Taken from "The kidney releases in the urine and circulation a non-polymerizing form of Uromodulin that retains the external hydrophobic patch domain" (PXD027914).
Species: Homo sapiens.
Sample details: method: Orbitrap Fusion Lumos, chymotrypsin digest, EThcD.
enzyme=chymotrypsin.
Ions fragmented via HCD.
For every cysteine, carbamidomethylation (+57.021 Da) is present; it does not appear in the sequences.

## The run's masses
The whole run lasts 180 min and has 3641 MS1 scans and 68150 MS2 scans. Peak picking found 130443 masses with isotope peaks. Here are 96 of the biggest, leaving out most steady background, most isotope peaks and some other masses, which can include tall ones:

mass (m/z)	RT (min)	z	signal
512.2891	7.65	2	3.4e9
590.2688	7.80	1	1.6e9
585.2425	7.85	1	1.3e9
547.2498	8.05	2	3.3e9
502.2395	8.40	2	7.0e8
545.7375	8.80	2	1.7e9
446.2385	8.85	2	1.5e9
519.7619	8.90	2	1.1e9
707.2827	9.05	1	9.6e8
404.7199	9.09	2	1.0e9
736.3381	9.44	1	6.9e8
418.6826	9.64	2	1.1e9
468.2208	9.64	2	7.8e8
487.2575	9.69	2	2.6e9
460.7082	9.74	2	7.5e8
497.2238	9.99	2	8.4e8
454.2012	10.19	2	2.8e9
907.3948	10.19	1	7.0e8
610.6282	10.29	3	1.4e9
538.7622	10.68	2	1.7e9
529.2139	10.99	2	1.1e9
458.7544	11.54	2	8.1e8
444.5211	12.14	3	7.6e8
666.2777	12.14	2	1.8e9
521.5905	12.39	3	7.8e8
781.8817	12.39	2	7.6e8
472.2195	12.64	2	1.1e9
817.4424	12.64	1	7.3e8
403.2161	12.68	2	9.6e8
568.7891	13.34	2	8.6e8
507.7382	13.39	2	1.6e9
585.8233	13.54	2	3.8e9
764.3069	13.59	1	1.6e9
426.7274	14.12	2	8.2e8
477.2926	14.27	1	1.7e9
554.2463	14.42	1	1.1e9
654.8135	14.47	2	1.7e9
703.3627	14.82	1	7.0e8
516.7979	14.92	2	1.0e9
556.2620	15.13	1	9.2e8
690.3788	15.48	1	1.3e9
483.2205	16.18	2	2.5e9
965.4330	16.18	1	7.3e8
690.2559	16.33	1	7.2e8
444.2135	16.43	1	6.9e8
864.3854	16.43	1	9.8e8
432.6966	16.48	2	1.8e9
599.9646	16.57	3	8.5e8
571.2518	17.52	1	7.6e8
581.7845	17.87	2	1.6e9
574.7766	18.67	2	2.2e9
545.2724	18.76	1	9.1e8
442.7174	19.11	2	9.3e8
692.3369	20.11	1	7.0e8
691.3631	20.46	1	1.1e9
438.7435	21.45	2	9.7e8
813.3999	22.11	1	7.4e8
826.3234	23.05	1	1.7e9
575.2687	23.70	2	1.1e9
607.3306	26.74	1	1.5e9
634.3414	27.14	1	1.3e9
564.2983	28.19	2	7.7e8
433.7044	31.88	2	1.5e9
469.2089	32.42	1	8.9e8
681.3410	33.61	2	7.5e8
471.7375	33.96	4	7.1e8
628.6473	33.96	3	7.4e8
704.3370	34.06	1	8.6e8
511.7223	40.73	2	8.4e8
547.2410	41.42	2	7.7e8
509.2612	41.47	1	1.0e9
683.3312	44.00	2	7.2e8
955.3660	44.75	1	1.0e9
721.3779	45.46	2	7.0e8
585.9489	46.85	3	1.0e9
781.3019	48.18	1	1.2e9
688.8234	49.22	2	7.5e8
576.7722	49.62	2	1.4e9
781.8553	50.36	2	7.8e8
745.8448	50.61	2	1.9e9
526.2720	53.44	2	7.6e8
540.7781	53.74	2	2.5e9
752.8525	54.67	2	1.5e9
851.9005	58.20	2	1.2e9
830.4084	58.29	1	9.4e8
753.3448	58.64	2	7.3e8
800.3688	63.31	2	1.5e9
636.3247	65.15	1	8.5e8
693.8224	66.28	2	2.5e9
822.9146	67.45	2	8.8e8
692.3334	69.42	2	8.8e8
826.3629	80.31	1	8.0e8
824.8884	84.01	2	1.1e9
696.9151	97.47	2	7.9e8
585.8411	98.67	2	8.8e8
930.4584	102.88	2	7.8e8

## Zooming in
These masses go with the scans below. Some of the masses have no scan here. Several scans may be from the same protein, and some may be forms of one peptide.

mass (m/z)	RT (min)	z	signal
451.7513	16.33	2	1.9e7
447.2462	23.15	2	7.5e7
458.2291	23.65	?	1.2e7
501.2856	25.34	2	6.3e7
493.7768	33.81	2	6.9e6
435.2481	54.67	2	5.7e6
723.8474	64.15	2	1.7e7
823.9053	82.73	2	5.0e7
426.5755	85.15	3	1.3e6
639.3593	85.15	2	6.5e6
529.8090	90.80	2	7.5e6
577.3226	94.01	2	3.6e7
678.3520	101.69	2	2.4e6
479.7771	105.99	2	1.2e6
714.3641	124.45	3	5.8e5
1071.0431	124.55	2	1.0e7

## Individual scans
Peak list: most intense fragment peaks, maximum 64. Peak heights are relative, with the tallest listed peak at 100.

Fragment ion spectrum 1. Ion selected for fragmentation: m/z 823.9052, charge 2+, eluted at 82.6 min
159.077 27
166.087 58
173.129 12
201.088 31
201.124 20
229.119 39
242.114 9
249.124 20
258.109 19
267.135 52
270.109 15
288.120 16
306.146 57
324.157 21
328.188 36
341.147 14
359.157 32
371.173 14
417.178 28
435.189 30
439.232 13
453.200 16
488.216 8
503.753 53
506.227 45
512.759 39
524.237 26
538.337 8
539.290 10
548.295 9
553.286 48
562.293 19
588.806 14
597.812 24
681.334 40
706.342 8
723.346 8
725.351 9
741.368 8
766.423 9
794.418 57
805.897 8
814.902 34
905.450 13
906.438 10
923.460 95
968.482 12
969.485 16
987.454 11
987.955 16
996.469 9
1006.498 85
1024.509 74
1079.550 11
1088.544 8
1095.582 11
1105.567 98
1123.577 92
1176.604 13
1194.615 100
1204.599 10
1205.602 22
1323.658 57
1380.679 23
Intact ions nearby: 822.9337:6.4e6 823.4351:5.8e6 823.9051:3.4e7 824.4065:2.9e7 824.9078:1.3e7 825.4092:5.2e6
Peaks accounted for: {"y1 +F": 166.09, "y2 +T": 267.14, "y3 +G": 324.16, "y4 +E": 453.20, "y5 +A": 524.24, "b2 +SL": 201.12, "b4 +TH": 439.23, "b6 +NQ": 681.33, "b7 +L": 794.42, "b8 +E": 923.46, "b9 +T": 1024.51, "b9++": 512.76, "b10 +V": 1123.58, "b10++": 562.29, "b11 +A": 1194.62, "b11++": 597.81, "b12 +E": 1323.66, "b13 +G": 1380.68, "b14++ +T": 741.37, "y2-H2O": 249.12, "y3-H2O": 306.15, "y4-H2O": 435.19, "y5-H2O": 506.23, "y7-H2O": 706.34, "b8-H2O": 905.45, "b8-NH3": 906.44, "b9-H2O": 1006.50, "b9-H2O++": 503.75, "b10-H2O": 1105.57, "b10-H2O++": 553.29, "b11-H2O": 1176.60, "b11-H2O++": 588.81, "a2": 173.13, "a7": 766.42, "a10": 1095.58, "precursor-H2O++": 814.90, "internal-GT": 159.08, "internal-AE": 201.09, "internal-AEG": 258.11, "internal-EGT-H2O": 270.11, "internal-EGT": 288.12, "internal-AEGT": 359.16}
Peptide call: SLTHNQLETVAEGTF (high, 99%)
From: Carboxypeptidase N subunit 2 (CPN2, P22792)

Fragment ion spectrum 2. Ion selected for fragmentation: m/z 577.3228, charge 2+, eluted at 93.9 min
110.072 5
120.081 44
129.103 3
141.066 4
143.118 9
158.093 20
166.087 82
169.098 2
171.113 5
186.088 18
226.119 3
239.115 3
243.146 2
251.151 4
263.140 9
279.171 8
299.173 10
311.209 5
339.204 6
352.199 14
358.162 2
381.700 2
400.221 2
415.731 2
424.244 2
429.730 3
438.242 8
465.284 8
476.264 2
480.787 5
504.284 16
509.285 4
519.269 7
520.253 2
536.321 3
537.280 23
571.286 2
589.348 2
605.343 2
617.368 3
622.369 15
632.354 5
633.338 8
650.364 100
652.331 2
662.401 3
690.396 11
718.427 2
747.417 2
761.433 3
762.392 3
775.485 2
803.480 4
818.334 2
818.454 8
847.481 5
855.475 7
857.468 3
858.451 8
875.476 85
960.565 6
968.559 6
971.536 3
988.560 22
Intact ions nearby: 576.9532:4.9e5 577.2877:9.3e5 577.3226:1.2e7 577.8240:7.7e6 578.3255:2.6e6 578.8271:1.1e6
Peaks accounted for: {"y1 +F": 166.09, "y2 +I": 279.17, "y5 +PAG": 504.28, "y6 +L": 617.37, "y8 +TH": 855.48, "y9 +I": 968.56, "b2 +NA": 186.09, "b3 +I": 299.17, "b4 +T": 400.22, "b5 +H": 537.28, "b6 +L": 650.36, "b7 +P": 747.42, "b8 +A": 818.45, "b9 +G": 875.48, "b9++": 438.24, "b10 +I": 988.56, "b5-H2O": 519.27, "b5-NH3": 520.25, "b6-H2O": 632.35, "b6-NH3": 633.34, "b9-H2O": 857.47, "b9-NH3": 858.45, "b9-NH3++": 429.73, "b10-NH3": 971.54, "a2": 158.09, "a5": 509.29, "a6": 622.37, "a9": 847.48, "a10": 960.57, "internal-GI-CO": 143.12, "internal-PA": 169.10, "internal-GI": 171.11, "internal-PAG": 226.12, "internal-TH": 239.12, "internal-HL": 251.15, "internal-LPAG": 339.20, "internal-ITH": 352.20, "internal-ITHL": 465.28, "immonium H": 110.07, "immonium F": 120.08}
Peptide call: NAITHLPAGIF (high, 99%)
From: Carboxypeptidase N subunit 2 (CPN2, P22792)

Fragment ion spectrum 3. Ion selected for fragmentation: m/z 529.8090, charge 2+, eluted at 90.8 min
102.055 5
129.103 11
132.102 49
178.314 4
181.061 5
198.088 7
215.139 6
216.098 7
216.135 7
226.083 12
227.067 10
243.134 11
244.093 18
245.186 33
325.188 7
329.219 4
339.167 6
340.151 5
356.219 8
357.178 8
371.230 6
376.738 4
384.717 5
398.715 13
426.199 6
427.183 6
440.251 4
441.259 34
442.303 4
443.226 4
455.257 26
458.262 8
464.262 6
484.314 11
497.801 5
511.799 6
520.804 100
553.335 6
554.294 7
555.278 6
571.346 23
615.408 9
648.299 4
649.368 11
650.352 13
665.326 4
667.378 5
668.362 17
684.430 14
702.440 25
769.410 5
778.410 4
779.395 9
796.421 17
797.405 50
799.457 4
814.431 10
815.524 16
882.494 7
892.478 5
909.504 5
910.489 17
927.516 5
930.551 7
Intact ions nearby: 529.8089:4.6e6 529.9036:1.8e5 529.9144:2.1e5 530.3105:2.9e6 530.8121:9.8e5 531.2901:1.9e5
Peaks accounted for: {"y1 +L": 132.10, "y2 +L": 245.19, "y5 +KLE": 615.41, "y6 +S": 702.44, "y7 +L": 815.52, "y8 +N(+0.98)": 930.55, "b2 +QN(+0.98)": 244.09, "b3 +L": 357.18, "b7": 814.43, "b8 +L": 927.52, "b8++": 464.26, "y3-H2O": 356.22, "y6-H2O": 684.43, "b2-H2O": 226.08, "b2-NH3": 227.07, "b3-H2O": 339.17, "b3-NH3": 340.15, "b4-H2O": 426.20, "b4-NH3": 427.18, "b5-H2O": 554.29, "b5-NH3": 555.28, "b6-H2O": 667.38, "b6-NH3": 668.36, "b7-H2O": 796.42, "b7-NH3": 797.41, "b7-H2O++": 398.72, "b8-H2O": 909.50, "b8-NH3": 910.49, "b8-H2O++": 455.26, "a2": 216.10, "precursor-H2O++": 520.80, "internal-LE-CO": 215.14, "internal-SK": 216.14, "internal-LE": 243.13, "internal-LSK": 329.22, "internal-KLE": 371.23, "internal-LSKL": 442.30, "internal-SKLE": 458.26, "internal-KLEL": 484.31, "immonium E": 102.06}
Peptide call: QN(+0.98)LSKLELL (high, 99%)
From: Carboxypeptidase N subunit 2 (CPN2, P22792)

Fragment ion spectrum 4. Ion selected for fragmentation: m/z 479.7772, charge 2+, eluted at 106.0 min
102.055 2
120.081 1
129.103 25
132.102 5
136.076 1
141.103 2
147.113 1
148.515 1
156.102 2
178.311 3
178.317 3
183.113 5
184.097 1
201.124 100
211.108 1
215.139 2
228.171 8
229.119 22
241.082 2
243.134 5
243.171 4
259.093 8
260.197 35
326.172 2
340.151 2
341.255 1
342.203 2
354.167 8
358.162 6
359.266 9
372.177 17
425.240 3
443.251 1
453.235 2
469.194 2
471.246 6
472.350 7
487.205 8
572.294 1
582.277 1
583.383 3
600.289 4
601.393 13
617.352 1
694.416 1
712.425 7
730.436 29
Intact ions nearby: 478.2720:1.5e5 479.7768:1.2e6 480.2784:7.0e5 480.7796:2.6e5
Peaks accounted for: {"y1 +L": 132.10, "y2 +K": 260.20, "y3 +V": 359.27, "y4 +L": 472.35, "y5 +E": 601.39, "y6 +E": 730.44, "b2 +DL": 229.12, "b3 +E": 358.16, "b4 +E": 487.21, "b5 +L": 600.29, "y2-NH3": 243.17, "y3-H2O": 341.26, "y5-H2O": 583.38, "y6-H2O": 712.43, "b2-H2O": 211.11, "b3-H2O": 340.15, "b4-H2O": 469.19, "b5-H2O": 582.28, "a2": 201.12, "a5": 572.29, "internal-LE-CO": 215.14, "internal-VK": 228.17, "internal-EE-H2O": 241.08, "internal-LE": 243.13, "internal-EE": 259.09, "internal-ELV": 342.20, "internal-LEE-H2O": 354.17, "internal-LEE": 372.18, "internal-EELV": 471.25, "immonium E": 102.06}
Peptide call: DLEELVKL (high, 99%)
From: Carboxypeptidase N subunit 2 (CPN2, P22792)

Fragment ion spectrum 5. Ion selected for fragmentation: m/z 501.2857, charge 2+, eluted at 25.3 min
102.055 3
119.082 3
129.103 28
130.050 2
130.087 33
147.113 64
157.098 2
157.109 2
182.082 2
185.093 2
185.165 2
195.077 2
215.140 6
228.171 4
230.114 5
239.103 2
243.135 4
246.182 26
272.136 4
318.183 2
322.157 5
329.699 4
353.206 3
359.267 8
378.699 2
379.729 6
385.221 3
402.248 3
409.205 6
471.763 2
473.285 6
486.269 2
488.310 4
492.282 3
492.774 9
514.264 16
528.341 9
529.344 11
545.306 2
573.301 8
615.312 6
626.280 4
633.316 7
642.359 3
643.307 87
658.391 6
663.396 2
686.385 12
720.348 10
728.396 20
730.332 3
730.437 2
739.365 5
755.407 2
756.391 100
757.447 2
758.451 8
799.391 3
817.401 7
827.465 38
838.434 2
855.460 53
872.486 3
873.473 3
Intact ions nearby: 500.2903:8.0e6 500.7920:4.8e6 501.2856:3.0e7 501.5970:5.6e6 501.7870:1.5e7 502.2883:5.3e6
Peaks accounted for: {"y1 +K": 147.11, "y2 +V": 246.18, "y3 +L": 359.27, "y4 +E": 488.31, "y6 +LE": 730.44, "b2 +RD": 272.14, "b3 +L": 385.22, "b4 +E": 514.26, "b5 +E": 643.31, "b5++": 322.16, "b6 +L": 756.39, "b6++": 378.70, "b7 +V": 855.46, "y1-H2O": 129.10, "y1-NH3": 130.09, "y2-H2O": 228.17, "b5-NH3": 626.28, "b6-NH3": 739.37, "b7-NH3": 838.43, "a4": 486.27, "a5": 615.31, "a6": 728.40, "a7": 827.47, "precursor-H2O++": 492.28, "precursor-NH3++": 492.77, "internal-LE-CO": 215.14, "internal-LE": 243.14, "immonium E": 102.06}
Peptide call: RDLEELVK (high, 99%)
From: Carboxypeptidase N subunit 2 (CPN2, P22792)

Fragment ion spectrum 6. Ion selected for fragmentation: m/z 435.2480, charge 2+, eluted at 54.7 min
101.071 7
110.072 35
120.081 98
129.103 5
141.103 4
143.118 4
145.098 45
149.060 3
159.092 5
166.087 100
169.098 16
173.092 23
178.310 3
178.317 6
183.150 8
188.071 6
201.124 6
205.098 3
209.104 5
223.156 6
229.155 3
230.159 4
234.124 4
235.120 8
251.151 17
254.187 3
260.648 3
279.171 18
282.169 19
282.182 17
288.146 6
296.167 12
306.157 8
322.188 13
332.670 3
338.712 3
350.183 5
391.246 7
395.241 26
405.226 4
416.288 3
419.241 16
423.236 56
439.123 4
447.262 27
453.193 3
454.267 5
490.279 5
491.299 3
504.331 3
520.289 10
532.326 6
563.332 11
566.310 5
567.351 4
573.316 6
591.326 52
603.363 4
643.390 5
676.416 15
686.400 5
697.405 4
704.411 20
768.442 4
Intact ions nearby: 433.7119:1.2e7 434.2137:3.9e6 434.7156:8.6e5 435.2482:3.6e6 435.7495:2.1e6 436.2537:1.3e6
Peaks accounted for: {"y1 +F": 166.09, "y2 +L": 279.17, "y4 +PA": 447.26, "y6 +LH": 697.41, "y7 +A": 768.44, "b2 +TA": 173.09, "b4 +LH": 423.24, "b5 +P": 520.29, "b5++": 260.65, "b6 +A": 591.33, "b6++": 296.17, "b7 +L": 704.41, "b4-H2O": 405.23, "b6-H2O": 573.32, "b7-H2O": 686.40, "a2": 145.10, "a4": 395.24, "a6": 563.33, "a7": 676.42, "internal-PA-CO": 141.10, "internal-PA": 169.10, "internal-LH-CO": 223.16, "internal-HP": 235.12, "internal-LH": 251.15, "internal-PAL": 282.18, "internal-HPA": 306.16, "internal-ALH": 322.19, "internal-ALHP": 419.24, "immonium H": 110.07, "immonium F": 120.08}
Peptide call: TALHPALF (high, 99%)
From: Carboxypeptidase N subunit 2 (CPN2, P22792)

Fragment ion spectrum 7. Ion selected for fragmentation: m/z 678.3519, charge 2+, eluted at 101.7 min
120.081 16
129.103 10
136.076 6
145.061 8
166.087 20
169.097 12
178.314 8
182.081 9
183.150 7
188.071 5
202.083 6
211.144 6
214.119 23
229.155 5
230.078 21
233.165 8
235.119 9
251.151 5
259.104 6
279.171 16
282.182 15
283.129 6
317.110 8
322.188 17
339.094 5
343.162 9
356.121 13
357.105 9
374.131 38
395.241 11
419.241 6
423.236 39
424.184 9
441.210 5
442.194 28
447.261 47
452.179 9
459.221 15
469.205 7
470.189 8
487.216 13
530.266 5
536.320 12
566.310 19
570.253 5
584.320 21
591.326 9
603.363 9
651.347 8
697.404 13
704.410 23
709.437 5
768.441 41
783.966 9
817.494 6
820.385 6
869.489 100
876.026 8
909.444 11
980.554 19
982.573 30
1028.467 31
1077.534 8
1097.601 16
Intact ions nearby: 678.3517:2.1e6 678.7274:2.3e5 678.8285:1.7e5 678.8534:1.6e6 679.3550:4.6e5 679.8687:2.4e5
Against scan 6, this peptide measures about 486.21 Da heavier. Recurring here: that scan's y1, y2, y4, y6 and y7. Shifted by that mass: scan 6's b4 to 909.44 (b9 here), b6 to 1077.53 (b11 here).
Peaks accounted for: {"y1 +F": 166.09, "y2 +L": 279.17, "y4 +PA": 447.26, "y5 +H": 584.32, "y6 +L": 697.40, "y7 +A": 768.44, "y8 +T": 869.49, "y9 +L": 982.57, "y10 +N(+0.98)": 1097.60, "b2 +GS": 145.06, "b3 +N": 259.10, "b4 +N(+0.98)": 374.13, "b5 +L": 487.22, "b9": 909.44, "b11 +PA": 1077.53, "b4-H2O": 356.12, "b4-NH3": 357.11, "b5-H2O": 469.21, "b5-NH3": 470.19, "b6-H2O": 570.25, "b11-H2O++": 530.27, "a5": 459.22, "internal-PA": 169.10, "internal-SN": 202.08, "internal-NN(+0.98)": 230.08, "internal-HP": 235.12, "internal-LH": 251.15, "internal-PAL": 282.18, "internal-SNN(+0.98)": 317.11, "internal-ALH": 322.19, "internal-NN(+0.98)L": 343.16, "internal-ALHP": 419.24, "internal-TALH": 423.24, "immonium F": 120.08}
Peptide call: GSNN(+0.98)LTALHPALF (fairly high, 95%)
From: Carboxypeptidase N subunit 2 (CPN2, P22792)

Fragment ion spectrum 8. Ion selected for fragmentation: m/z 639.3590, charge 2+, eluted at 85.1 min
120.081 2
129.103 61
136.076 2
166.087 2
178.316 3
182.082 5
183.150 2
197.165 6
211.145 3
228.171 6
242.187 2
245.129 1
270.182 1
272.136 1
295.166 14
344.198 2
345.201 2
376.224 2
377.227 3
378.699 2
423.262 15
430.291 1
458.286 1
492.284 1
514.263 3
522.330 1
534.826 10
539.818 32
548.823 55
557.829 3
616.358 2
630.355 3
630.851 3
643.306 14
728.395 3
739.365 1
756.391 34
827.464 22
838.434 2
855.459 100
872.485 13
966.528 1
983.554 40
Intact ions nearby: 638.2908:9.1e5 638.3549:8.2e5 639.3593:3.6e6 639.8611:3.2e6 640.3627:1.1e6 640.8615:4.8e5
Compared with scan 5, the neutral mass is about 276.15 Da heavier. The peaks in common include that scan's b2, b4, b5, b6, b6++ and b7. Moved by the same mass: that scan's y1 to 423.26 (y3 here), y2 to 522.33 (y4 here).
Peaks accounted for: {"y1 +Y": 182.08, "y2 +L": 295.17, "y3 +K": 423.26, "y4 +V": 522.33, "b2 +RD": 272.14, "b4 +LE": 514.26, "b5 +E": 643.31, "b6 +L": 756.39, "b6++": 378.70, "b7 +V": 855.46, "b8 +K": 983.55, "b8++": 492.28, "b9++ +L": 548.82, "b6-NH3": 739.37, "b7-NH3": 838.43, "b8-NH3": 966.53, "b9-H2O++": 539.82, "a6": 728.40, "a7": 827.46, "precursor-H2O++": 630.36, "precursor-NH3++": 630.85, "internal-VK": 228.17, "internal-KL": 242.19, "immonium Y": 136.08}
Peptide call: RDLEELVKLY (high, 99%)
From: Carboxypeptidase N subunit 2 (CPN2, P22792)

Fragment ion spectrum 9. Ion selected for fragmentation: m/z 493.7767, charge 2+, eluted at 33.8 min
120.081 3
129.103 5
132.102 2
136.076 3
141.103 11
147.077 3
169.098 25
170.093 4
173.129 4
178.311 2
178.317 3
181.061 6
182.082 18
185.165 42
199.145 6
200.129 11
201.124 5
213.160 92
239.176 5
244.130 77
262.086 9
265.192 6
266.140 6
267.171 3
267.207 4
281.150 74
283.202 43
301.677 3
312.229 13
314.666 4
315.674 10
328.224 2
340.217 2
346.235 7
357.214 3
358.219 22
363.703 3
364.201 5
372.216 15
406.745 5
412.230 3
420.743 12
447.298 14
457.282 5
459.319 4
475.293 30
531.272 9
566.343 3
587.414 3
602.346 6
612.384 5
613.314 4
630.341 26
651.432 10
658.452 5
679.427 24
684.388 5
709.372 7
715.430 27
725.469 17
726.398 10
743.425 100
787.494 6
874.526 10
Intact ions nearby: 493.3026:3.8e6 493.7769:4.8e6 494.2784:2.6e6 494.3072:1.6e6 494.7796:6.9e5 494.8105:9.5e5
Peaks accounted for: {"y2 +AG": 147.08, "y3 +P": 244.13, "y4 +L": 357.21, "y6 +RV": 612.38, "y7 +L": 725.47, "b2 +NM(+15.99)": 262.09, "b4 +LR": 531.27, "b4++": 266.14, "b5 +V": 630.34, "b5++": 315.67, "b6 +L": 743.43, "b6++": 372.22, "b7++ +P": 420.74, "b5-CH4SO": 566.34, "b5-NH3": 613.31, "b6-CH4SO": 679.43, "b6-NH3": 726.40, "b6-NH3++": 363.70, "b7-NH3++": 412.23, "a5": 602.35, "a6": 715.43}
Peptide call: NM(+15.99)LRVLPAG (high, 99%)
From: Carboxypeptidase N subunit 2 (CPN2, P22792)

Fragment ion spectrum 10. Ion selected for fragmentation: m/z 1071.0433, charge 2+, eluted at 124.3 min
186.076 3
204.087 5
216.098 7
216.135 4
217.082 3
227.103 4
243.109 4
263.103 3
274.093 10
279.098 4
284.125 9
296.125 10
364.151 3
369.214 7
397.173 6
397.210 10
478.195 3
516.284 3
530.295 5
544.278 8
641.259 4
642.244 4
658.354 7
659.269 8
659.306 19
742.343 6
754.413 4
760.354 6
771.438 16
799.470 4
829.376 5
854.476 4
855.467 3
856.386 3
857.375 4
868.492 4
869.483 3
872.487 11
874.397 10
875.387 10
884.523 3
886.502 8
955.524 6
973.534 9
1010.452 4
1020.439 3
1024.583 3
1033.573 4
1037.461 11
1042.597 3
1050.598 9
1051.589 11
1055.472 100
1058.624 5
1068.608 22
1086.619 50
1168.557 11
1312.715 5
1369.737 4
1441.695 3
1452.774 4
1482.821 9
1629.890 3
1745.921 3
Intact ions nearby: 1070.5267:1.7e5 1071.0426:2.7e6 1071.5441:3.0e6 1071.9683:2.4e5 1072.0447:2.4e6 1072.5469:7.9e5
Peaks accounted for: {"y2 +NY": 296.13, "y3 +T": 397.17, "y5 +FD": 659.27, "y7 +GI": 829.38, "y9 +PE": 1055.47, "y10 +L": 1168.56, "b5": 530.30, "b6 +Q": 658.35, "b7 +L": 771.44, "b8 +T": 872.49, "b9 +T": 973.53, "b10 +L": 1086.62, "b12 +PE": 1312.72, "b13 +G": 1369.74, "b14 +I": 1482.82, "b15 +F": 1629.89, "y2-NH3": 279.10, "y5-H2O": 641.26, "y5-NH3": 642.24, "y9-H2O": 1037.46, "b7-NH3": 754.41, "b8-H2O": 854.48, "b8-NH3": 855.47, "b9-H2O": 955.52, "b10-H2O": 1068.61, "a10": 1058.62, "internal-TN": 216.10, "internal-SK": 216.14, "internal-DT": 217.08, "internal-PE": 227.10, "internal-NQ": 243.11, "internal-FD": 263.10, "internal-PEG": 284.13, "internal-FDT": 364.15, "internal-LPEG": 397.21, "internal-FDTN": 478.20, "internal-PEGIF": 544.28, "internal-PEGIFD": 659.31}
Peptide call: SLSKNQLTTLPEGIFDTNY (high, 99%)
From: Carboxypeptidase N subunit 2 (CPN2, P22792)

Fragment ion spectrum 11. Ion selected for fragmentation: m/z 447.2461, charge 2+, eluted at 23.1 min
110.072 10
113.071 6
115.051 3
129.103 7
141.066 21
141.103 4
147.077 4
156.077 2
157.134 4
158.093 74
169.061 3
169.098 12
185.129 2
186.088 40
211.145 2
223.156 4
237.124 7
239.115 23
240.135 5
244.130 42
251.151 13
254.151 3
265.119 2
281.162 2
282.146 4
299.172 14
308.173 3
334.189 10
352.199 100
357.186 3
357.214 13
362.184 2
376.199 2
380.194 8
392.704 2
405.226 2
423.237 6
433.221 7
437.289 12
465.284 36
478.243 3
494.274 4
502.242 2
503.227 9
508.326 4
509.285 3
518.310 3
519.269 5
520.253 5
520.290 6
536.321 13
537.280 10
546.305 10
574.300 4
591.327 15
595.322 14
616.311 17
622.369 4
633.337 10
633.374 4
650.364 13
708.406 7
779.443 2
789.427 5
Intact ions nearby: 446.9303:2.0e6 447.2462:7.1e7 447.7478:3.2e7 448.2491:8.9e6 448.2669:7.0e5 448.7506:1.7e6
Relative to scan 2, the neutral mass is about 260.15 Da lighter. The peaks in common include scan 2's b2, b3, b5 and b6. Shifted by that mass: scan 2's y5 to 244.13 (y3 here), y6 to 357.21 (y4 here), y8 to 595.32 (y6 here), y9 to 708.41 (y7 here).
Peaks accounted for: {"y2 +AG": 147.08, "y3 +P": 244.13, "y4 +L": 357.21, "y5 +H": 494.27, "y6 +T": 595.32, "y7 +I": 708.41, "y8 +A": 779.44, "b2 +NA": 186.09, "b3 +I": 299.17, "b5 +TH": 537.28, "b6 +L": 650.36, "b2-NH3": 169.06, "b3-H2O": 281.16, "b3-NH3": 282.15, "b5-H2O": 519.27, "b5-NH3": 520.25, "b6-NH3": 633.34, "a2": 158.09, "a5": 509.29, "a6": 622.37, "internal-ITH-H2O": 334.19, "internal-ITH": 352.20, "internal-AITH": 423.24, "internal-ITHL": 465.28, "immonium H": 110.07}
Peptide call: NAITHLPAG (high, 99%)
From: Carboxypeptidase N subunit 2 (CPN2, P22792)

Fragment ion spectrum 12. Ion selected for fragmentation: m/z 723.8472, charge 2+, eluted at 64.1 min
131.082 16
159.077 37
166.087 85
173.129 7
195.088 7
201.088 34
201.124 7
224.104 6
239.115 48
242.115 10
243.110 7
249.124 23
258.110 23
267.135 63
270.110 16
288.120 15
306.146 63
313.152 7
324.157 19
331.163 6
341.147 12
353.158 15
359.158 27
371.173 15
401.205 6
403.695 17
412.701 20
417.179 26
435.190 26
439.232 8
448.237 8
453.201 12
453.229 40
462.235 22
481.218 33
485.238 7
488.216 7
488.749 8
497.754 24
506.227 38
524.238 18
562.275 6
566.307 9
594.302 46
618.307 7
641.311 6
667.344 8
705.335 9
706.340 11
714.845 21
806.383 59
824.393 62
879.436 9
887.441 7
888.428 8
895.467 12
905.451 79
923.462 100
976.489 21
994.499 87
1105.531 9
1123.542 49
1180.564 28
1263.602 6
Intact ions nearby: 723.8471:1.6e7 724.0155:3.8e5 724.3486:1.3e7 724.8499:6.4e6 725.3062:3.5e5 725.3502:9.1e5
Relative to scan 1, this peptide measures about 200.12 Da lighter. Recurring here: scan 1's y1, y2, y3, y4 and y5. Moved by the same mass, divided by the ion's charge: scan 1's b4 to 239.12 (b2 here), b6 to 481.22 (b4 here), b7 to 594.30 (b5 here), b9 to 824.39 (b7 here), b9++ to 412.70 (b7++ here).
Peaks accounted for: {"y1 +F": 166.09, "y2 +T": 267.14, "y3 +G": 324.16, "y4 +E": 453.20, "y5 +A": 524.24, "b2 +TH": 239.12, "b3 +N": 353.16, "b4 +Q": 481.22, "b5 +L": 594.30, "b7 +ET": 824.39, "b7++": 412.70, "b8 +V": 923.46, "b8++": 462.24, "b9 +A": 994.50, "b9++": 497.75, "b10 +E": 1123.54, "b10++": 562.28, "b11 +G": 1180.56, "b12++ +T": 641.31, "y2-H2O": 249.12, "y3-H2O": 306.15, "y4-H2O": 435.19, "y5-H2O": 506.23, "y7-H2O": 706.34, "b6-H2O": 705.34, "b7-H2O": 806.38, "b7-H2O++": 403.70, "b8-H2O": 905.45, "b8-H2O++": 453.23, "b9-H2O": 976.49, "b9-H2O++": 488.75, "b10-H2O": 1105.53, "b12-H2O": 1263.60, "a5": 566.31, "a8": 895.47, "precursor-H2O++": 714.85, "internal-GT-CO": 131.08, "internal-GT": 159.08, "internal-TV-CO": 173.13, "internal-AE": 201.09, "internal-TV": 201.12, "internal-NQ": 243.11, "internal-AEG": 258.11, "internal-EGT-H2O": 270.11, "internal-EGT": 288.12, "internal-AEGT": 359.16, "internal-ETVA": 401.21, "internal-NQLE": 485.24}
Peptide call: THNQLETVAEGTF (high, 99%)
From: Carboxypeptidase N subunit 2 (CPN2, P22792)

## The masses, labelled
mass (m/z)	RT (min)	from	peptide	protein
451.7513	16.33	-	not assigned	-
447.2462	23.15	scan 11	NAITHLPAG	CPN2
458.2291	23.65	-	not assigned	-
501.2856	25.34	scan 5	RDLEELVK	CPN2
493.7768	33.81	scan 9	NM(+15.99)LRVLPAG	CPN2
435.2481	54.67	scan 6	TALHPALF	CPN2
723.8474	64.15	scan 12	THNQLETVAEGTF	CPN2
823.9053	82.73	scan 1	SLTHNQLETVAEGTF	CPN2
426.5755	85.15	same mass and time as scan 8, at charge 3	RDLEELVKLY	CPN2
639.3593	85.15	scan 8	RDLEELVKLY	CPN2
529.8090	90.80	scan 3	QN(+0.98)LSKLELL	CPN2
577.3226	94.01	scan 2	NAITHLPAGIF	CPN2
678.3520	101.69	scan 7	GSNN(+0.98)LTALHPALF	CPN2
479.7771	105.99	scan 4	DLEELVKL	CPN2
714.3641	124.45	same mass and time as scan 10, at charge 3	SLSKNQLTTLPEGIFDTNY	CPN2
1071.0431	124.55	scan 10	SLSKNQLTTLPEGIFDTNY	CPN2

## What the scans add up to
- Scans 1, 2, 3, 4, 5, 6, 7, 8, 9, 10, 11 and 12: 12 peptides of Carboxypeptidase N subunit 2 (CPN2, P22792). These scans cover residues 275-283, 295-309, 323-343 and 345-385 of its 545 residues.